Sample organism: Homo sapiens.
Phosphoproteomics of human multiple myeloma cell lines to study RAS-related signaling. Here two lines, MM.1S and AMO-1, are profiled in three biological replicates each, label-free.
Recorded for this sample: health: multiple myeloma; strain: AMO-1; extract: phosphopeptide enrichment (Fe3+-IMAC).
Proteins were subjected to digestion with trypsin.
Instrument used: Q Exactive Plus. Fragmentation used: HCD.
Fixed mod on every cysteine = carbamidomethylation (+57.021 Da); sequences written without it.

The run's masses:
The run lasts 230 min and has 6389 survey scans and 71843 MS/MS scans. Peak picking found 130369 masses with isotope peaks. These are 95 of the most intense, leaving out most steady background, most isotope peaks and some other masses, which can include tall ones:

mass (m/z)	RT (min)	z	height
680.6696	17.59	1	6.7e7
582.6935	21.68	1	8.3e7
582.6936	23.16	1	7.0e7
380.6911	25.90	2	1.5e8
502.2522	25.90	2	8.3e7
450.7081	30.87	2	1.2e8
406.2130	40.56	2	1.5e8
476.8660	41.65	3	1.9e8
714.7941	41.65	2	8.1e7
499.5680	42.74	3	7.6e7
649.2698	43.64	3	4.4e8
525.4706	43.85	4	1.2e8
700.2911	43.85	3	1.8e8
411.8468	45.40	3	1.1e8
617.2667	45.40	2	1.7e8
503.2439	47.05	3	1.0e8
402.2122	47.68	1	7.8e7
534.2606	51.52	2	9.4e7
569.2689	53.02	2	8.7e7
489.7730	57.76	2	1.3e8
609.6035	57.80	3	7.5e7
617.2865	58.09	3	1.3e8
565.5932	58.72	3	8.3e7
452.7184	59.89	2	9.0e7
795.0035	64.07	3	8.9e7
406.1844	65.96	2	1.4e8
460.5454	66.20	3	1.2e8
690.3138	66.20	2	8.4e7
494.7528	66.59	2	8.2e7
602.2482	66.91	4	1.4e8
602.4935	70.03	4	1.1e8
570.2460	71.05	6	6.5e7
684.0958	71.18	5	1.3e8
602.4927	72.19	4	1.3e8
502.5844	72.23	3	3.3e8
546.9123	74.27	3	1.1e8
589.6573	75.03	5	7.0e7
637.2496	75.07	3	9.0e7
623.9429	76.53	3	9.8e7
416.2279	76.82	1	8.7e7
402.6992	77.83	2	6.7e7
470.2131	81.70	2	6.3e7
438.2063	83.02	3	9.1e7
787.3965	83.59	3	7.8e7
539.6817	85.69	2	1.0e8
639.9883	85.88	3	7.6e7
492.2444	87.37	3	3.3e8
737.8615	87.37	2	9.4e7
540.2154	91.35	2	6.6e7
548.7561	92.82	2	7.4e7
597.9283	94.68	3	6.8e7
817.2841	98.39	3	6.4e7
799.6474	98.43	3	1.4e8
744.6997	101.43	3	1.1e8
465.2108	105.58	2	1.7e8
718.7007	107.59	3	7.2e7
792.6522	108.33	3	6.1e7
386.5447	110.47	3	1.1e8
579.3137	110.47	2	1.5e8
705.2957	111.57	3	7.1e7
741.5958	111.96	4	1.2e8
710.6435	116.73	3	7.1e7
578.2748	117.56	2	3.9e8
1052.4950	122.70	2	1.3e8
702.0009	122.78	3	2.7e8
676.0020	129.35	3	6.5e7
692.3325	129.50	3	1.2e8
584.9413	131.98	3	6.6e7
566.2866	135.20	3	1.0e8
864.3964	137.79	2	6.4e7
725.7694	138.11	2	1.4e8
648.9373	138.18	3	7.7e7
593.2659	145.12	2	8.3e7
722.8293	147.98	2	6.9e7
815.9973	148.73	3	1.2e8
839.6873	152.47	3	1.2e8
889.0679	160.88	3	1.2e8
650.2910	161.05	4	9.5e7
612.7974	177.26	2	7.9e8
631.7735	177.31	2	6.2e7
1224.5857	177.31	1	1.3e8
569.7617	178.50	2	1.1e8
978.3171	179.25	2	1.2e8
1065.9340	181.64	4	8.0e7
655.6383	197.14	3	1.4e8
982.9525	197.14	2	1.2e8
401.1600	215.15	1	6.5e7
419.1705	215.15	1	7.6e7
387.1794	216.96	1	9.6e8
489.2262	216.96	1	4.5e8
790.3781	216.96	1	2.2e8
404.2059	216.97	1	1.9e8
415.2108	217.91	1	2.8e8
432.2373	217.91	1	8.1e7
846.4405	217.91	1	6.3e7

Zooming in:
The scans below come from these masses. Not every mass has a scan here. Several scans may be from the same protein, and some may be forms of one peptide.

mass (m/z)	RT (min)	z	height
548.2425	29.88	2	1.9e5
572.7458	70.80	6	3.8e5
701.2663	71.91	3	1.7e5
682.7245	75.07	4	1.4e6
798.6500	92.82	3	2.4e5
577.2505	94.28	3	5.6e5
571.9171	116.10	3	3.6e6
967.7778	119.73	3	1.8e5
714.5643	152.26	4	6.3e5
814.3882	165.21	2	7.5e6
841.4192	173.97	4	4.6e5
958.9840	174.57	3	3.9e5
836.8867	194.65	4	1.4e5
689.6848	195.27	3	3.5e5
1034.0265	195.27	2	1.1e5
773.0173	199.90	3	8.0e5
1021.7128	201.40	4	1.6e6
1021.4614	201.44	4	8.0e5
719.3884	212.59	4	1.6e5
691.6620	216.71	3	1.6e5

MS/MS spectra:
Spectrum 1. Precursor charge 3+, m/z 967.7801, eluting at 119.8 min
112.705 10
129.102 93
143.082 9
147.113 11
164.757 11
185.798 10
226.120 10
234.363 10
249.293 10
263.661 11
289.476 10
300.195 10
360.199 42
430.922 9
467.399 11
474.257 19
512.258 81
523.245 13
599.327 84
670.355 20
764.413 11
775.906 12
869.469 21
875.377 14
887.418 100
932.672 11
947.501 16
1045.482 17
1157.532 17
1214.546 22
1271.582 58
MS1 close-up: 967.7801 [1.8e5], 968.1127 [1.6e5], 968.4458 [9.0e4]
Sequence: RSAAGS[+79.9663]PPAVAAAGSGNGAGGGGGVGCAPAAGAGR (moderate, 70%) / RS[+79.9663]AAGSPPAVAAAGSGNGAGGGGGVGCAPAAGAGR (very weak, 15%)
The doubt is over which residue is modified.
Source protein: Glucocorticoid-induced transcript 1 protein (GLCCI1, Q86VQ1)
Identified fragments for the first candidate: 887.418 (y10), 599.327 (y7), 512.258 (b6-H3PO4), 1271.582 (y16), 360.199 (y4), 1214.546 (y15), 670.355 (y8), 474.257 (b11-H3PO4(2+)), 1157.532 (y14), 1045.482 (b11), 947.501 (b11-H3PO4), 875.377 (b9), 523.245 (b11(2+)), 143.082 (int AA)

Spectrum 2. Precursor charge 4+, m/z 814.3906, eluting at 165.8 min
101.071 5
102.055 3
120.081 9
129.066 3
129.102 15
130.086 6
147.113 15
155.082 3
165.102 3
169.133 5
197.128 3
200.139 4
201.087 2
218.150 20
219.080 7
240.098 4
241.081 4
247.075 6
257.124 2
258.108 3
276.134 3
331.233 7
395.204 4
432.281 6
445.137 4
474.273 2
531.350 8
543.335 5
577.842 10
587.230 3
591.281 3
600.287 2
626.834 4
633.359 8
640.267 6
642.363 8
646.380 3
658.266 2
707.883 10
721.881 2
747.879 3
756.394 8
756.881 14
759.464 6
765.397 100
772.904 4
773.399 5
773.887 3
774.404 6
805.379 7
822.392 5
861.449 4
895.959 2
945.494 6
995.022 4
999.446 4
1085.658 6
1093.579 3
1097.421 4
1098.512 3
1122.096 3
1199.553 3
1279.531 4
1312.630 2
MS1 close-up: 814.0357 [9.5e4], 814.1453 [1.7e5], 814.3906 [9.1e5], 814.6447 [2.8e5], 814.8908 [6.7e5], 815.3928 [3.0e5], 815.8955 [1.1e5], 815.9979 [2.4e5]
Sequence: QEEEAAQQGPVVVS[+79.9663]PASDYKDKYSHLIGK selected as M+1 (moderate, 80%)
Source protein: Sperm-associated antigen 7 (SPAG7, O75391), if the peptide is right
Identified fragments: 147.113 (y1), 129.102 (y1-H2O), 130.086 (y1-NH3), 945.494 (y17-H3PO4(2+)), 101.071 (a1), 861.449 (y15(2+)), 241.081 (b2-NH3), 240.098 (b2-H2O), 995.022 (y18-H3PO4(2+)), 587.230 (b5), 102.055 (imm(E)), 258.108 (b2), 895.959 (y16-H3PO4(2+)), 658.266 (b6)

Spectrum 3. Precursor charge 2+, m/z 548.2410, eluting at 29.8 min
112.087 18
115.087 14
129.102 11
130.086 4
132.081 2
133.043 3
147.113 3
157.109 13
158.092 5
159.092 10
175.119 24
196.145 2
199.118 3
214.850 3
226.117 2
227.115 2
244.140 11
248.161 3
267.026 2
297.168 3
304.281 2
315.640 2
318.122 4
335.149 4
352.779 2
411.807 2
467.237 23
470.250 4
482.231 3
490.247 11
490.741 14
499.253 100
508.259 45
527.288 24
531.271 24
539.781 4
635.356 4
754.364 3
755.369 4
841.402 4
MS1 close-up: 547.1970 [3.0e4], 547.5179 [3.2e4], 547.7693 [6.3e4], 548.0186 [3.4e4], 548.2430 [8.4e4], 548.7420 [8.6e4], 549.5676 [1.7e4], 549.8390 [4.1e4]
Sequence: RSPGS[+79.9663]PVCR (very strong, 99%)
Source protein: Glucocorticoid-induced transcript 1 protein (GLCCI1, Q86VQ1)
Identified fragments: 499.253 (precursor-H3PO4(2+)), 531.271 (y4), 175.119 (y1), 467.237 (b5-H3PO4), 112.087 (imm(R-NH3)), 157.109 (y1-H2O), 244.140 (b2), 158.092 (y1-NH3), 318.122 (y2-NH3), 335.149 (y2), 841.402 (y8-H3PO4), 754.364 (y7-H3PO4), 133.043 (imm(C(cam))), 227.115 (b2-NH3)

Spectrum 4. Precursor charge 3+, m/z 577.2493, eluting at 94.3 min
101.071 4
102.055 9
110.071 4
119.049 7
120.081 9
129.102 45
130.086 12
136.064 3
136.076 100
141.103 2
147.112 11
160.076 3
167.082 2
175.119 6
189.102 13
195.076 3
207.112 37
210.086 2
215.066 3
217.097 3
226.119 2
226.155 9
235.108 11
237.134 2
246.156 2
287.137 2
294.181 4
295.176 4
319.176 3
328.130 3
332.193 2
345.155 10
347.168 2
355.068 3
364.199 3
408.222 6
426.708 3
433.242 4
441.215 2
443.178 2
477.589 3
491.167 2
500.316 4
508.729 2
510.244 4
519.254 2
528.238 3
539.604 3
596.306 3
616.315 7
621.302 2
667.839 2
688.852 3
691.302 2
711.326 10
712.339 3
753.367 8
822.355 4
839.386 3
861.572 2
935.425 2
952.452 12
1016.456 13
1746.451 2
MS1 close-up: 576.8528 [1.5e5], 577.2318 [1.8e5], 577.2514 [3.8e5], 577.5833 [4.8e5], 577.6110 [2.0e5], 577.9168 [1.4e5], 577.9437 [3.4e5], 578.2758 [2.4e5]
Sequence: YASS[+79.9663]PKPNNSYM[+15.9949]FK (moderate, 75%) / YAS[+79.9663]SPKPNNSYM[+15.9949]FK (very weak, 25%)
The doubt is over which residue is modified.
Source protein: Glucocorticoid-induced transcript 1 protein (GLCCI1, Q86VQ1)
Identified fragments for the first candidate: 136.076 (imm(Y)), 129.102 (y1-H2O), 207.112 (a2), 1016.456 (y8), 952.452 (y8-CH4SO), 130.086 (y1-NH3), 147.112 (y1), 235.108 (b2), 120.081 (imm(F)), 226.155 (int PK), 616.315 (b6-H3PO4), 294.181 (y2), 217.097 (b2-H2O), 441.215 (y3), 621.302 (y10(2+)), 508.729 (y8(2+))

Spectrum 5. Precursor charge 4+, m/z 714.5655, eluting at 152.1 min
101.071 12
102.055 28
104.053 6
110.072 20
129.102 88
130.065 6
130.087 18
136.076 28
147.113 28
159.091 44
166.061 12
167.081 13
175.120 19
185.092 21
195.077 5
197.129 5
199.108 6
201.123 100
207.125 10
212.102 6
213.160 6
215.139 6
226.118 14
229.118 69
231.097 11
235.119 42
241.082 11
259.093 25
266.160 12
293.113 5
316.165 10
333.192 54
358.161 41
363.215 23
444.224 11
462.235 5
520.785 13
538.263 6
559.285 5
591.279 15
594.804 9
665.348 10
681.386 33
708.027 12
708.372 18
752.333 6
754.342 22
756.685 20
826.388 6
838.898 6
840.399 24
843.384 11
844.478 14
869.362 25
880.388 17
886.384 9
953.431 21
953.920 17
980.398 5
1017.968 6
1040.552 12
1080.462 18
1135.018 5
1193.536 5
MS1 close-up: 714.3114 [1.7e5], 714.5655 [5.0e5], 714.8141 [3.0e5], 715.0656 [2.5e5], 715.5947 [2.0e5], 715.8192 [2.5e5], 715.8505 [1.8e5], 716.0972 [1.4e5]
Sequence: VEEMPHKPQKDEDLT[+79.9663]QDYEEWK selected as M+1 (strong, 95%)
Source protein: Origin recognition complex subunit 6 (ORC6, Q9Y5N6)
Identified fragments: 201.123 (a2), 129.102 (y1-H2O), 229.118 (b2), 333.192 (y2), 159.091 (imm(W)), 235.119 (int PH), 358.161 (b3), 102.055 (imm(E)), 147.113 (y1), 136.076 (imm(Y)), 259.093 (int EE), 869.362 (y6), 363.215 (int PHK), 754.342 (y5), 953.431 (y15-H3PO4(2+)), 110.072 (imm(H)), 1080.462 (y8-H3PO4), 130.087 (y1-NH3), 591.279 (y4), 226.118 (int PQ), 266.160 (int HK), 101.071 (imm(Q)), 241.082 (int EE-H2O), 444.224 (y3-H2O), 231.097 (int EE-CO), 316.165 (y2-NH3), 207.125 (int PH-CO), 104.053 (imm(M)), 838.898 (b14(2+)), 293.113 (int YE), 462.235 (y3), 980.398 (y7-NH3)

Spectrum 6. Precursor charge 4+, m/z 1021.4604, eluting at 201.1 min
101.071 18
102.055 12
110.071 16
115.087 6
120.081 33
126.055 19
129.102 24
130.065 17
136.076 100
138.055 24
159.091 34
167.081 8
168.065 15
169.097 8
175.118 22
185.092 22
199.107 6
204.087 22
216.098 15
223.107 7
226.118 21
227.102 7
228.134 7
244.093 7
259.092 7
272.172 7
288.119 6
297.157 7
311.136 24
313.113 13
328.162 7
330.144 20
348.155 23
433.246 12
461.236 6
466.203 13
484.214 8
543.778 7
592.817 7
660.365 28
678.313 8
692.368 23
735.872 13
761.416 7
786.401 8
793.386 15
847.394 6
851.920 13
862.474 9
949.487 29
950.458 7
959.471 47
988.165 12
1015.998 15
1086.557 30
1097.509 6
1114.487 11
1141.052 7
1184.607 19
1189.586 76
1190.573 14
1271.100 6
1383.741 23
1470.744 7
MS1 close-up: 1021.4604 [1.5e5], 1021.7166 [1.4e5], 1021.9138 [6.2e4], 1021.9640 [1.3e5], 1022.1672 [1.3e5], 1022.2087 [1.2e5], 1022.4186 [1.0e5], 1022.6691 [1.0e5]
Sequence: QAQSS[+79.9663]PPWSYDQSYPSYLSQMTSPSIHSTTPLSSTR (moderate, 70%) / QAQS[+79.9663]SPPWSYDQSYPSYLSQMTSPSIHSTTPLSSTR (very weak, 10%) / QAQSSPPWS[+79.9663]YDQSYPSYLSQMTSPSIHSTTPLSSTR (very weak, 10%)
The doubt is over which residue is modified.
Source protein: Runt-related transcription factor 2 (RUNX2, Q13950)
Identified fragments for the first candidate: 136.076 (imm(Y)), 1189.586 (y22(2+)), 959.471 (y18(2+)), 159.091 (imm(W)), 1086.557 (y10), 949.487 (y9), 660.365 (y6), 311.136 (b3-NH3), 692.368 (y13(2+)), 1383.741 (y13), 348.155 (int SYP), 185.092 (int PS), 175.118 (y1), 330.144 (int SYP-H2O), 101.071 (a1), 110.071 (imm(H)), 1015.998 (y19(2+)), 793.386 (y22(3+)), 216.098 (int QS), 735.872 (y14(2+)), 851.920 (y16(2+)), 1114.487 (b10-H3PO4), 862.474 (y8), 167.081 (int PS-H2O), 786.401 (y15(2+)), 678.313 (b7-H3PO4), 484.214 (b5-H3PO4), 950.458 (y18-H2O(2+)), 543.778 (y10(2+)), 1470.744 (y14), 1141.052 (y21(2+)), 761.416 (y7), 244.093 (int DQ), 328.162 (b3), 199.107 (int TP), 461.236 (int PSYL), 1271.100 (y23(2+))

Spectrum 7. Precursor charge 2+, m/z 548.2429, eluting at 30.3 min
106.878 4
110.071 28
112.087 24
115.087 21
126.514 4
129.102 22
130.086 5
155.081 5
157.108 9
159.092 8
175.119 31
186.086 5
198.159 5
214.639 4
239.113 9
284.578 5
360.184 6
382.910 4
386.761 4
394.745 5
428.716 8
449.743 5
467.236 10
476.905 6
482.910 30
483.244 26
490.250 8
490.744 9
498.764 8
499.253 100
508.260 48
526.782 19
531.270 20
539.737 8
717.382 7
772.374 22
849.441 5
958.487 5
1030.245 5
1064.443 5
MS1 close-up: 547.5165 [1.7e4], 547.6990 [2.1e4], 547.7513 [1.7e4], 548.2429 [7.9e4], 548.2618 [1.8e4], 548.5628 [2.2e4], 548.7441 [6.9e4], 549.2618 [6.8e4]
Sequence: RS[+79.9663]PGSPVCR (strong, 85%) / RSPGS[+79.9663]PVCR (very weak, 5%)
The doubt is over which residue is modified.
Source protein: Glucocorticoid-induced transcript 1 protein (GLCCI1, Q86VQ1)
Identified fragments for the first candidate: 499.253 (precursor-H3PO4(2+)), 175.119 (y1), 112.087 (imm(R-NH3)), 772.374 (y7), 531.270 (y4), 467.236 (b5-H3PO4), 157.108 (y1-H2O), 539.737 (precursor-NH3(2+))

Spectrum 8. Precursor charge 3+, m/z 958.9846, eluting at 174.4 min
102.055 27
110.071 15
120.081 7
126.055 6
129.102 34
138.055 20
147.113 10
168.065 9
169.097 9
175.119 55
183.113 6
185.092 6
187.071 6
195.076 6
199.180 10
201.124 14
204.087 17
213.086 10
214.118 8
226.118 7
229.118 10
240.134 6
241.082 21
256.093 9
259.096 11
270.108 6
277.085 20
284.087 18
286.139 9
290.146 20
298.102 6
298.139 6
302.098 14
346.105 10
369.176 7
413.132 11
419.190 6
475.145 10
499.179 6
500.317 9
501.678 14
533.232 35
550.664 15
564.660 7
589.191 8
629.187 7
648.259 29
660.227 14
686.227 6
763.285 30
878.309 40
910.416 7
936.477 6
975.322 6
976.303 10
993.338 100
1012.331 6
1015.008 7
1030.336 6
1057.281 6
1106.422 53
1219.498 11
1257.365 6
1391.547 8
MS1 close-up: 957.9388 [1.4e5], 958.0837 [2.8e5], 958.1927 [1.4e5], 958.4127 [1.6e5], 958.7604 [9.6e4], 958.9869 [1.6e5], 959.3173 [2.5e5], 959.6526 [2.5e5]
Sequence: M[+15.9949]ES[+79.9663]EGGADDS[+79.9663]AEEGDLLDDDDNEDR (very strong, 99%)
Source protein: Heterogeneous nuclear ribonucleoproteins C1/C2 (HNRNPC, P07910)
Identified fragments: 993.338 (y8), 175.119 (y1), 1106.422 (y9), 878.309 (y7), 533.232 (y4), 763.285 (y6), 648.259 (y5), 102.055 (imm(E)), 277.085 (b2), 290.146 (y2), 302.098 (int ADD), 660.227 (b7-H3PO4), 201.124 (int DL-CO), 1219.498 (y10), 475.145 (b4-H3PO4), 229.118 (int DL), 213.086 (b2-CH4SO), 346.105 (b3-H3PO4), 286.139 (int GDL), 589.191 (b6-H3PO4), 1391.547 (y12), 975.322 (y8-H2O), 1257.365 (b12-H3PO4), 187.071 (int EG), 419.190 (y3), 1057.281 (b10-H3PO4)

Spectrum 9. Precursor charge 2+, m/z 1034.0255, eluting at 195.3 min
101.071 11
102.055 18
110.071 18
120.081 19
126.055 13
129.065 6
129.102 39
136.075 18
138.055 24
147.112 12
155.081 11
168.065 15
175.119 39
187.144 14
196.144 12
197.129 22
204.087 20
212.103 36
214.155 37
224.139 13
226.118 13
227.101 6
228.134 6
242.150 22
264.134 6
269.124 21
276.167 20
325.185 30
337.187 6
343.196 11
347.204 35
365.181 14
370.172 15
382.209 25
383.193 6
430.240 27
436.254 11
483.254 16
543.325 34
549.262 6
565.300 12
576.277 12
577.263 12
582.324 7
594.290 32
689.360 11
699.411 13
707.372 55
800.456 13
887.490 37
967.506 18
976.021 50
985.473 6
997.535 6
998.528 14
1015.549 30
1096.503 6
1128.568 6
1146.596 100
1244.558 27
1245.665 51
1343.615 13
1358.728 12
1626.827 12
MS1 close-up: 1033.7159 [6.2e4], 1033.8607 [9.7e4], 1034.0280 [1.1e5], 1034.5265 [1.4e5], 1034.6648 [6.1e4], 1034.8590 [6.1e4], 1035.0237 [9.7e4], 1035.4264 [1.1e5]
Sequence: QLTGPNLVMQSTGVLT[+79.9663]ATR (strong, 90%)
Source protein: Protein EVI2A (EVI2A, P22794)
Identified fragments: 1146.596 (y11-H3PO4), 707.372 (b7-NH3), 1245.665 (y12-H3PO4), 175.119 (y1), 887.490 (y9-H3PO4), 214.155 (a2), 212.103 (int PN), 347.204 (y3), 543.325 (y5-H3PO4), 594.290 (b6-NH3), 1015.549 (y10-H3PO4), 325.185 (b3-H2O), 1244.558 (y11), 430.240 (y4-H3PO4), 382.209 (b4-H2O), 242.150 (b2), 269.124 (int GPN), 276.167 (y2), 370.172 (int TGPN), 699.411 (y7-H3PO4), 224.139 (b2-H2O), 800.456 (y8-H3PO4), 101.071 (a1), 155.081 (int GP), 343.196 (b3), 1096.503 (y10-NH3), 985.473 (y9), 228.134 (int NL), 383.193 (b4-NH3)

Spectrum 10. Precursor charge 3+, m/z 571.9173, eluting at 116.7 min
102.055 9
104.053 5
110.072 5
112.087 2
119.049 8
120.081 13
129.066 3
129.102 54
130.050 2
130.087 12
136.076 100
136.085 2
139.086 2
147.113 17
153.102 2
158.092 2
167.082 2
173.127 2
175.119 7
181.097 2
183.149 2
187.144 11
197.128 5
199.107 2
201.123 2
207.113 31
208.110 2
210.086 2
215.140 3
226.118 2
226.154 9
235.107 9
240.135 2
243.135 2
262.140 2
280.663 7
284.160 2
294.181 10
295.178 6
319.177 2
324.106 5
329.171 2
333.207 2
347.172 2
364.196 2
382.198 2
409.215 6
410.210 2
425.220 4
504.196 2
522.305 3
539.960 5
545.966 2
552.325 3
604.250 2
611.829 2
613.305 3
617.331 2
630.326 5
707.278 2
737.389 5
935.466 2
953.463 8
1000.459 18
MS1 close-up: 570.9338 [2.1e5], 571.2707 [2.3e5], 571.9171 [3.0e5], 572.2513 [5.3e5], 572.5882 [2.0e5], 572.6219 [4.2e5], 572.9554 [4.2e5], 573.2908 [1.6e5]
Sequence: YASS[+79.9663]PKPNNSYMFK (moderate, 70%) / YAS[+79.9663]SPKPNNSYMFK (very weak, 20%)
The doubt is over which residue is modified.
Source protein: Glucocorticoid-induced transcript 1 protein (GLCCI1, Q86VQ1)
Identified fragments for the first candidate: 136.076 (imm(Y)), 129.102 (y1-H2O), 207.113 (a2), 1000.459 (y8), 147.113 (y1), 120.081 (imm(F)), 130.087 (y1-NH3), 294.181 (y2), 226.154 (int PK), 235.107 (b2), 104.053 (imm(M)), 425.220 (y3), 613.305 (y10(2+)), 707.278 (int PNNSYM)

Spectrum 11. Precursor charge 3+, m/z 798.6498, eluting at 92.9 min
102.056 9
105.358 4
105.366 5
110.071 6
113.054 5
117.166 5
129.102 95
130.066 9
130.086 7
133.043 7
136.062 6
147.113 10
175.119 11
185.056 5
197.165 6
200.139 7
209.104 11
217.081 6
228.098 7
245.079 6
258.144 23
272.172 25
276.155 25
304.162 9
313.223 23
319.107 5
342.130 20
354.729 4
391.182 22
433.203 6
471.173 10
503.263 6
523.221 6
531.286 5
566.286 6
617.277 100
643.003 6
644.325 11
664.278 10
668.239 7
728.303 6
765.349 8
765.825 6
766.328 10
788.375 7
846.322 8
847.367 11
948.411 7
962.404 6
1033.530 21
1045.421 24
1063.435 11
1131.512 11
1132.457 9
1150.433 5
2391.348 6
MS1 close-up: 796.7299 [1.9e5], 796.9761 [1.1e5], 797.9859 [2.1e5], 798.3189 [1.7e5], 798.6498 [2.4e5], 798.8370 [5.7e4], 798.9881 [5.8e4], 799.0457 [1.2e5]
Sequence: KAISEDSGCDSVT[+79.9663]DTEPEDEK selected as M+2 (strong, 90%) / KAISEDSGCDS[+79.9663]VTDTEPEDEK selected as M+2 (very weak, 10%)
The doubt is over which residue is modified.
Source protein: Phosphoinositide 3-kinase adapter protein 1 (PIK3AP1, Q6ZUJ8)
Identified fragments for the first candidate: 617.277 (y5), 129.102 (y1-H2O), 276.155 (y2), 1045.421 (b10-H2O), 258.144 (y2-H2O), 313.223 (b3), 391.182 (y3), 342.130 (int PED), 847.367 (y7), 644.325 (b6), 1063.435 (b10), 471.173 (int EPED), 147.113 (y1), 1132.457 (b11-H2O), 102.056 (imm(E)), 130.066 (y2-NH3(2+)), 948.411 (b9), 133.043 (imm(C(cam))), 788.375 (b8), 200.139 (b2), 130.086 (y1-NH3), 245.079 (int ED), 728.303 (y6-H2O), 523.221 (b10-H2O(2+)), 217.081 (int SE)

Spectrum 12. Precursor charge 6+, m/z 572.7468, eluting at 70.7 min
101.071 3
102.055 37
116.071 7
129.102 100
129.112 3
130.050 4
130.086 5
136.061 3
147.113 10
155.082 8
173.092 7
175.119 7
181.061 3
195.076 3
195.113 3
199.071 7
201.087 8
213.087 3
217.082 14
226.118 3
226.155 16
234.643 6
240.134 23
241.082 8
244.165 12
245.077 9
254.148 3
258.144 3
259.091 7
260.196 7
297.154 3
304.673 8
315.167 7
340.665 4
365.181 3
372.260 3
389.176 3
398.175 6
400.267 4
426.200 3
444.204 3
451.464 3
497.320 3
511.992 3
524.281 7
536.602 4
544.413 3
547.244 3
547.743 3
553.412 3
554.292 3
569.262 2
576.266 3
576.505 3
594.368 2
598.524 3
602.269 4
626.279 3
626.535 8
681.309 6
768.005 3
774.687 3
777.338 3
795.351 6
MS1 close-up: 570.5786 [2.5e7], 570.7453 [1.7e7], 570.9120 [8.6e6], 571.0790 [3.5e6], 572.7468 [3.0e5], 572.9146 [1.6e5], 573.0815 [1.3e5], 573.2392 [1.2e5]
Sequence: none found

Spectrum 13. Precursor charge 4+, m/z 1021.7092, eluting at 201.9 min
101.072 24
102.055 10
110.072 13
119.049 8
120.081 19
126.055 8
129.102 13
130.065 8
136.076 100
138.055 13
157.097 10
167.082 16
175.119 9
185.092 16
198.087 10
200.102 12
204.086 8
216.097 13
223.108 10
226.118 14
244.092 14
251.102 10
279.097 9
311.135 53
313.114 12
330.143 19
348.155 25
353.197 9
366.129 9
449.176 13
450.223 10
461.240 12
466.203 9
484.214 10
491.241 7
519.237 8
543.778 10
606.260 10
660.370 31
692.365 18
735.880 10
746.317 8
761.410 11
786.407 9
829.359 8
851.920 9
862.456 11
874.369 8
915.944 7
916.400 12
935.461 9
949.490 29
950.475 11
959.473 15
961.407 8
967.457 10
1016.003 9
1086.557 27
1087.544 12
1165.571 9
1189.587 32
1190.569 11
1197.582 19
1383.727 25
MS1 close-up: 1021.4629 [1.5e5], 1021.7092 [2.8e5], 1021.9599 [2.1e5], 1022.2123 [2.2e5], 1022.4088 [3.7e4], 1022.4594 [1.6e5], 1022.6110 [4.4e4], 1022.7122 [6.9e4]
Sequence: QAQSS[+79.9663]PPWSYDQSYPSYLSQMTSPSIHSTTPLSSTR selected as M+1 (weak, 55%) / QAQS[+79.9663]SPPWSYDQSYPSYLSQMTSPSIHSTTPLSSTR selected as M+1 (very weak, 10%) / QAQSSPPWS[+79.9663]YDQSYPSYLSQMTSPSIHSTTPLSSTR selected as M+1 (very weak, 5%) / QAQSSPPWSYDQS[+79.9663]YPSYLSQMTSPSIHSTTPLSSTR selected as M+1 (very weak, 5%)
The doubt is over which residue is modified.
Source protein: Runt-related transcription factor 2 (RUNX2, Q13950), if the peptide is right
Identified fragments for the first candidate: 136.076 (imm(Y)), 311.135 (b3-NH3), 1189.587 (y22(2+)), 660.370 (y6), 949.490 (y9), 1086.557 (y10), 348.155 (int SYP), 1383.727 (y13), 101.072 (a1), 330.143 (int SYP-H2O), 692.365 (y13(2+)), 185.092 (int PS), 167.082 (int PS-H2O), 959.473 (y18(2+)), 244.092 (int DQ), 110.072 (imm(H)), 216.097 (int QS), 461.240 (int PSYL), 200.102 (b2), 950.475 (y18-H2O(2+)), 862.456 (y8), 761.410 (y7), 484.214 (b5-H3PO4), 223.108 (int SY-CO), 251.102 (int SY), 735.880 (y14(2+)), 450.223 (y4), 157.097 (int PS-CO), 543.778 (y10(2+)), 198.087 (int QS-H2O), 366.129 (int SYD), 279.097 (int YD), 851.920 (y16(2+)), 175.119 (y1), 786.407 (y15(2+)), 1016.003 (y19(2+)), 746.317 (int PPWSYD), 915.944 (y17(2+))

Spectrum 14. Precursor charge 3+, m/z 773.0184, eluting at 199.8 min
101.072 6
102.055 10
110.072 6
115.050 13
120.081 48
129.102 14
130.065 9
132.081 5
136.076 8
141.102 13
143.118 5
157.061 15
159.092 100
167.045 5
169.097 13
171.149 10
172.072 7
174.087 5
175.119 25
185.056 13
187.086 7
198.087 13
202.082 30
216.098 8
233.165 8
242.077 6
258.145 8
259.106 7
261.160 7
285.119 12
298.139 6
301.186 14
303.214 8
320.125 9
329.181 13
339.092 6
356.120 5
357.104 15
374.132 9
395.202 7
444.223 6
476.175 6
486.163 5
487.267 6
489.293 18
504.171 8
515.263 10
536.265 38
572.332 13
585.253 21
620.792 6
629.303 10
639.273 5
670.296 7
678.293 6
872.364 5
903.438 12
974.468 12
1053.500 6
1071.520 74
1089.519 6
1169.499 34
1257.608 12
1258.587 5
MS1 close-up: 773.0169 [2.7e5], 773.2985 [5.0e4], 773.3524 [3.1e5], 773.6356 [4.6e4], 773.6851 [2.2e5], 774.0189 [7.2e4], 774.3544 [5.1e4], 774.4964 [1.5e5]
Sequence: SNGDFLASGLWPAESDT[+79.9663]WKR (strong, 95%)
Source protein: Protein EVI2A (EVI2A, P22794)
Identified fragments: 159.092 (imm(W)), 1071.520 (y9-H3PO4), 120.081 (imm(F)), 536.265 (y9-H3PO4(2+)), 1169.499 (y9), 202.082 (b2), 175.119 (y1), 585.253 (y9(2+)), 489.293 (y3), 357.104 (b4-NH3), 572.332 (y4-H3PO4), 185.056 (b2-NH3), 141.102 (int PA-CO), 329.181 (int LASG), 198.087 (int ASG-H2O), 169.097 (int PA), 1257.608 (y10-H3PO4), 903.438 (y7-H3PO4), 974.468 (y8-H3PO4), 102.055 (imm(E)), 629.303 (y10-H3PO4(2+)), 320.125 (int GDF), 374.132 (b4), 233.165 (int FL-CO), 216.098 (int ASG), 258.145 (int SGL), 303.214 (y2), 504.171 (b5-NH3), 261.160 (int FL), 259.106 (b3), 172.072 (int NG), 444.223 (int SGLW), 298.139 (int PAE), 678.293 (y10(2+)), 242.077 (b3-NH3), 356.120 (b4-H2O), 872.364 (y6), 174.087 (a2)

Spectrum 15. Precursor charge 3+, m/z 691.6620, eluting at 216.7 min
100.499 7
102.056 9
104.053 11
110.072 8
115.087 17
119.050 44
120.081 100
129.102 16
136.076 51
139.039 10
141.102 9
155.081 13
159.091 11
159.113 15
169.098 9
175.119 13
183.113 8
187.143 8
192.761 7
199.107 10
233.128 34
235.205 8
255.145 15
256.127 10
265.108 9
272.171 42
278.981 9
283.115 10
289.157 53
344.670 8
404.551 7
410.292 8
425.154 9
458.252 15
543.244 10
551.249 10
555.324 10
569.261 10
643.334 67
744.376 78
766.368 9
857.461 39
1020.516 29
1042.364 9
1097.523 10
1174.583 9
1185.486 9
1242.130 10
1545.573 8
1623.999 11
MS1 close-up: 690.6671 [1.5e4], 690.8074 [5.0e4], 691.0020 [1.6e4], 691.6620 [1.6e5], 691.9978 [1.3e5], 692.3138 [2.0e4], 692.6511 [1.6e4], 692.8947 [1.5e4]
Sequence: TS[+79.9663]SLDTITGPYLTGQWPR (very weak, 30%) / TSS[+79.9663]LDTITGPYLTGQWPR (very weak, 25%) / TSSLDTIT[+79.9663]GPYLTGQWPR (very weak, 15%) / TSSLDT[+79.9663]ITGPYLTGQWPR (very weak, 10%)
The doubt is over which residue is modified.
Source protein: Glucocorticoid-induced transcript 1 protein (GLCCI1, Q86VQ1), if the peptide is right
Identified fragments for the first candidate: 744.376 (y6), 643.334 (y5), 136.076 (imm(Y)), 272.171 (y2), 857.461 (y7), 1020.516 (y8), 458.252 (y3), 255.145 (y2-NH3), 175.119 (y1), 159.091 (imm(W)), 256.127 (int TGP), 1174.583 (y10)

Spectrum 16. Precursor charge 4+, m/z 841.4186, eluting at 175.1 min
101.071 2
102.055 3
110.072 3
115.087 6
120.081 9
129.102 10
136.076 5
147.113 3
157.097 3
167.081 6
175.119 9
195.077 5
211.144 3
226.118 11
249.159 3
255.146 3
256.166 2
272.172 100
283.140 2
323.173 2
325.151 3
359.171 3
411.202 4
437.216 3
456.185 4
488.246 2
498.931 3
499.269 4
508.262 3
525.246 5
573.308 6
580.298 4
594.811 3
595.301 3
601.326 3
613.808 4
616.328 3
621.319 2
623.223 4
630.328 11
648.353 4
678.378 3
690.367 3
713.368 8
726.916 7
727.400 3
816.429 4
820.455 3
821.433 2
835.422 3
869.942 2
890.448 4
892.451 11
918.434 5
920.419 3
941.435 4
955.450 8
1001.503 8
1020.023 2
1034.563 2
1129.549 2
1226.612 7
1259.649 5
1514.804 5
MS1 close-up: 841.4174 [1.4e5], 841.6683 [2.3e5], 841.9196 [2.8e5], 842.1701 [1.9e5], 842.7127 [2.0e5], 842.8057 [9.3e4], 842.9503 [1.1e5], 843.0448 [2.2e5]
Sequence: VGVPPQNPRPSLNSAPS[+79.9663]PFNPQGQSQITDPR (strong, 85%)
Source protein: Runt-related transcription factor 2 (RUNX2, Q13950)
Identified fragments: 272.172 (y2), 226.118 (int PQ), 129.102 (a2), 175.119 (y1), 120.081 (imm(F)), 1001.503 (y9), 1226.612 (y11), 1514.804 (b15), 816.429 (y7), 623.223 (int PS[+79.9663]PFN), 613.808 (y11(2+)), 411.202 (int PQGQ), 359.171 (int PFN), 437.216 (int PPQN), 255.146 (y2-NH3), 157.097 (b2), 601.326 (y5), 690.367 (int PPQNPR), 101.071 (imm(Q)), 1020.023 (b20-H3PO4(2+)), 488.246 (y4), 256.166 (b3), 323.173 (int PPQ), 283.140 (int PQG), 1129.549 (y10)

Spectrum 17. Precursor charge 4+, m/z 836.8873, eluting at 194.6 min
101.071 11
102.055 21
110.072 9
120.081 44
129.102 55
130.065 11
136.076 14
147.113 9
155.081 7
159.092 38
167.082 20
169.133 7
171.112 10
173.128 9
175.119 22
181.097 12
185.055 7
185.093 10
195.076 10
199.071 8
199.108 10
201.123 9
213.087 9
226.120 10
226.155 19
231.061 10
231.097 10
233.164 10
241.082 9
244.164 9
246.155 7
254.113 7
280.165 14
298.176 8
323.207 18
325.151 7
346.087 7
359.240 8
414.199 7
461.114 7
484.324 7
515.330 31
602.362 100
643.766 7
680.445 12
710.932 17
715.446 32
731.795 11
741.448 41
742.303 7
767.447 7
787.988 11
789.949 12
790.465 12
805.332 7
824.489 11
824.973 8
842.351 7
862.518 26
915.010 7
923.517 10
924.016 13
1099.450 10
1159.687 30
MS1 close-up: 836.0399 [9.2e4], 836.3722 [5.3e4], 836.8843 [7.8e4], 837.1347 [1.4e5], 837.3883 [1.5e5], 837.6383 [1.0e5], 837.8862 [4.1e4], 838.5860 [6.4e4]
Sequence: EEKDKDDQEWES[+79.9663]PS[+79.9663]PPKPTVFISGVIAR (strong, 90%)
Source protein: Death-associated protein 1 (DAP, P51397)
Identified fragments: 602.362 (y6), 120.081 (imm(F)), 741.448 (y14(2+)), 159.092 (imm(W)), 715.446 (y7), 515.330 (y5), 1159.687 (y11), 862.518 (y8), 175.119 (y1), 102.055 (a1), 226.155 (int PK), 323.207 (int PPK), 280.165 (int PTV-H2O), 181.097 (int PT-H2O), 101.071 (imm(Q)), 824.489 (y16-H3PO4(2+)), 199.108 (int PT), 185.093 (b3-H2O(2+)), 171.112 (int PT-CO), 231.097 (a2), 231.061 (int DD), 1099.450 (b9-H2O), 241.082 (b2-H2O), 201.123 (int TV), 173.128 (int TV-CO), 359.240 (y3), 298.176 (int PTV), 842.351 (b7-H2O), 643.766 (b10-NH3(2+)), 246.155 (y2)

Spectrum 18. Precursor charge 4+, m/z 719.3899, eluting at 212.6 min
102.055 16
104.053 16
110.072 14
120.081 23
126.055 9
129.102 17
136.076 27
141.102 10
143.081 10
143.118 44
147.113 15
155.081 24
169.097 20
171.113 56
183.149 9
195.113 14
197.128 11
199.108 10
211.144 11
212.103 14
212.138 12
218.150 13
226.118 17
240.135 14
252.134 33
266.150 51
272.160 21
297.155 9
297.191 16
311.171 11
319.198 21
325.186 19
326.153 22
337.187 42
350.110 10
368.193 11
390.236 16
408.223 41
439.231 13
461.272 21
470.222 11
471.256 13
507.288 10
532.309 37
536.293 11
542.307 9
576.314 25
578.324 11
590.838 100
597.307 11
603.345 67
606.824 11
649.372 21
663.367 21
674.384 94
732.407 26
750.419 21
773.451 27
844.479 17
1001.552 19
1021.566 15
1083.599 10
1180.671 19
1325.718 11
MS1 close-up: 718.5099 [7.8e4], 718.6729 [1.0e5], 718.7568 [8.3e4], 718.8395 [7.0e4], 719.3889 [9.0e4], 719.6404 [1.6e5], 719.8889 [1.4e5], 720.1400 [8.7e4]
Sequence: AVTPPMPLLTPAT[+79.9663]PGGLPPAAAVAAAAATAK (moderate, 65%) / AVTPPMPLLT[+79.9663]PATPGGLPPAAAVAAAAATAK (very weak, 25%)
The doubt is over which residue is modified.
Source protein: Poly(U)-binding-splicing factor PUF60 (PUF60, Q9UHX1)
Identified fragments for the first candidate: 590.838 (y14(2+)), 674.384 (y8), 603.345 (y7), 171.113 (b2), 266.150 (int PPA), 143.118 (a2), 337.187 (int PPAA), 408.223 (int PPAAA), 532.309 (y6), 773.451 (y9), 155.081 (int PG), 326.153 (int PPM), 461.272 (y5), 649.372 (int PPMPLL), 319.198 (y3), 272.160 (b3), 169.097 (int PA), 1180.671 (y14), 325.186 (int PGGL), 129.102 (y1-H2O), 390.236 (y4), 104.053 (imm(M)), 1021.566 (b10), 147.113 (y1), 240.135 (int PAA), 212.103 (int PGG), 195.113 (int PP), 218.150 (y2), 311.171 (int PAAA), 597.307 (b6), 536.293 (int PPMPL), 211.144 (int PL), 141.102 (int PA-CO), 199.108 (int TP), 350.110 (int PAT[+79.9663]), 143.081 (int AA), 183.149 (int PL-CO), 542.307 (y13(2+))

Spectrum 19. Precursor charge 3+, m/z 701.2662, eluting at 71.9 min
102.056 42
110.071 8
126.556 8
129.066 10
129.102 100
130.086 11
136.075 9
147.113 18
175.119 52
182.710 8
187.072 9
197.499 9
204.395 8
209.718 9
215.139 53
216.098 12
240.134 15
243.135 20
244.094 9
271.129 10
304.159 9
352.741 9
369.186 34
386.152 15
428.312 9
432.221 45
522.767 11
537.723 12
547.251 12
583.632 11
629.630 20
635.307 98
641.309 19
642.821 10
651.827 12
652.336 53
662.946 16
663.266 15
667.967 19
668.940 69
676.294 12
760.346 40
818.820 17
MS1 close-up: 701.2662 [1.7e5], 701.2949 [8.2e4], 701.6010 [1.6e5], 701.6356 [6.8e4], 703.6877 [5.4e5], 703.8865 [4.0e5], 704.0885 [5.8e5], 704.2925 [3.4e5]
Sequence: LESGGGGEGGEGT[+79.9663]EEEDGAER (strong, 85%)
Source protein: Protein arginine N-methyltransferase 6 (PRMT6, Q96LA8)
Identified fragments: 215.139 (a2), 175.119 (y1), 432.221 (y4), 102.056 (imm(E)), 243.135 (b2), 676.294 (y6), 537.723 (y10-H3PO4(2+)), 547.251 (y5), 304.159 (y2), 244.094 (int GGE)

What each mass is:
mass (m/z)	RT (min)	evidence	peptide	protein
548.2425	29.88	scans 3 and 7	RSPGS[+79.9663]PVCR	GLCCI1
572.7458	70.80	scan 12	unknown	-
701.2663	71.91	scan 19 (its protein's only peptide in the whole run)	LESGGGGEGGEGT[+79.9663]EEEDGAER	PRMT6 (rests on one peptide)
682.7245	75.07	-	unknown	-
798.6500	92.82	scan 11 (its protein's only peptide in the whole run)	KAISEDSGCDSVT[+79.9663]DTEPEDEK selected as M+2 (site uncertain)	PIK3AP1 (rests on one peptide)
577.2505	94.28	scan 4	YASS[+79.9663]PKPNNSYM[+15.9949]FK (site uncertain)	GLCCI1
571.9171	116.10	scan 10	YASS[+79.9663]PKPNNSYMFK (site uncertain)	GLCCI1
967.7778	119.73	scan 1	RSAAGS[+79.9663]PPAVAAAGSGNGAGGGGGVGCAPAAGAGR (site uncertain)	GLCCI1
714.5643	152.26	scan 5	VEEMPHKPQKDEDLT[+79.9663]QDYEEWK selected as M+1	ORC6
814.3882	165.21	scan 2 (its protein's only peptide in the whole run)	QEEEAAQQGPVVVS[+79.9663]PASDYKDKYSHLIGK selected as M+1 (uncertain)	SPAG7, if the peptide is right (rests on one peptide)
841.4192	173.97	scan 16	VGVPPQNPRPSLNSAPS[+79.9663]PFNPQGQSQITDPR	RUNX2
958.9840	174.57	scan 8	M[+15.9949]ES[+79.9663]EGGADDS[+79.9663]AEEGDLLDDDDNEDR	HNRNPC
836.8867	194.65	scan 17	EEKDKDDQEWES[+79.9663]PS[+79.9663]PPKPTVFISGVIAR	DAP
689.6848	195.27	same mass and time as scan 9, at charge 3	QLTGPNLVMQSTGVLT[+79.9663]ATR	EVI2A
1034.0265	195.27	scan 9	QLTGPNLVMQSTGVLT[+79.9663]ATR	EVI2A
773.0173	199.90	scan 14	SNGDFLASGLWPAESDT[+79.9663]WKR	EVI2A
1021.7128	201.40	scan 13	QAQSS[+79.9663]PPWSYDQSYPSYLSQMTSPSIHSTTPLSSTR selected as M+1 (uncertain)	RUNX2, if the peptide is right
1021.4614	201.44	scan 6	QAQSS[+79.9663]PPWSYDQSYPSYLSQMTSPSIHSTTPLSSTR (site uncertain)	RUNX2
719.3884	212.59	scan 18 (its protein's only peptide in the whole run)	AVTPPMPLLTPAT[+79.9663]PGGLPPAAAVAAAAATAK (site uncertain)	PUF60 (rests on one peptide)
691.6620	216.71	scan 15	TS[+79.9663]SLDTITGPYLTGQWPR (only a guess)	GLCCI1, if the peptide is right

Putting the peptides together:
- Scans 1, 3, 4, 7 and 10: 3 peptides of Glucocorticoid-induced transcript 1 protein (GLCCI1, Q86VQ1). These scans cover residues 25-59, 144-152 and 403-416 of its 547 residues. Scan 15 may belong here too.
- Scans 6 and 16: 2 peptides of Runt-related transcription factor 2 (RUNX2, Q13950). These scans cover residues 259-325 of its 521 residues. Scan 13 may belong here too.
- Scans 9 and 14: 2 peptides of Protein EVI2A (EVI2A, P22794). These scans cover residues 179-198 and 201-219 of its 236 residues.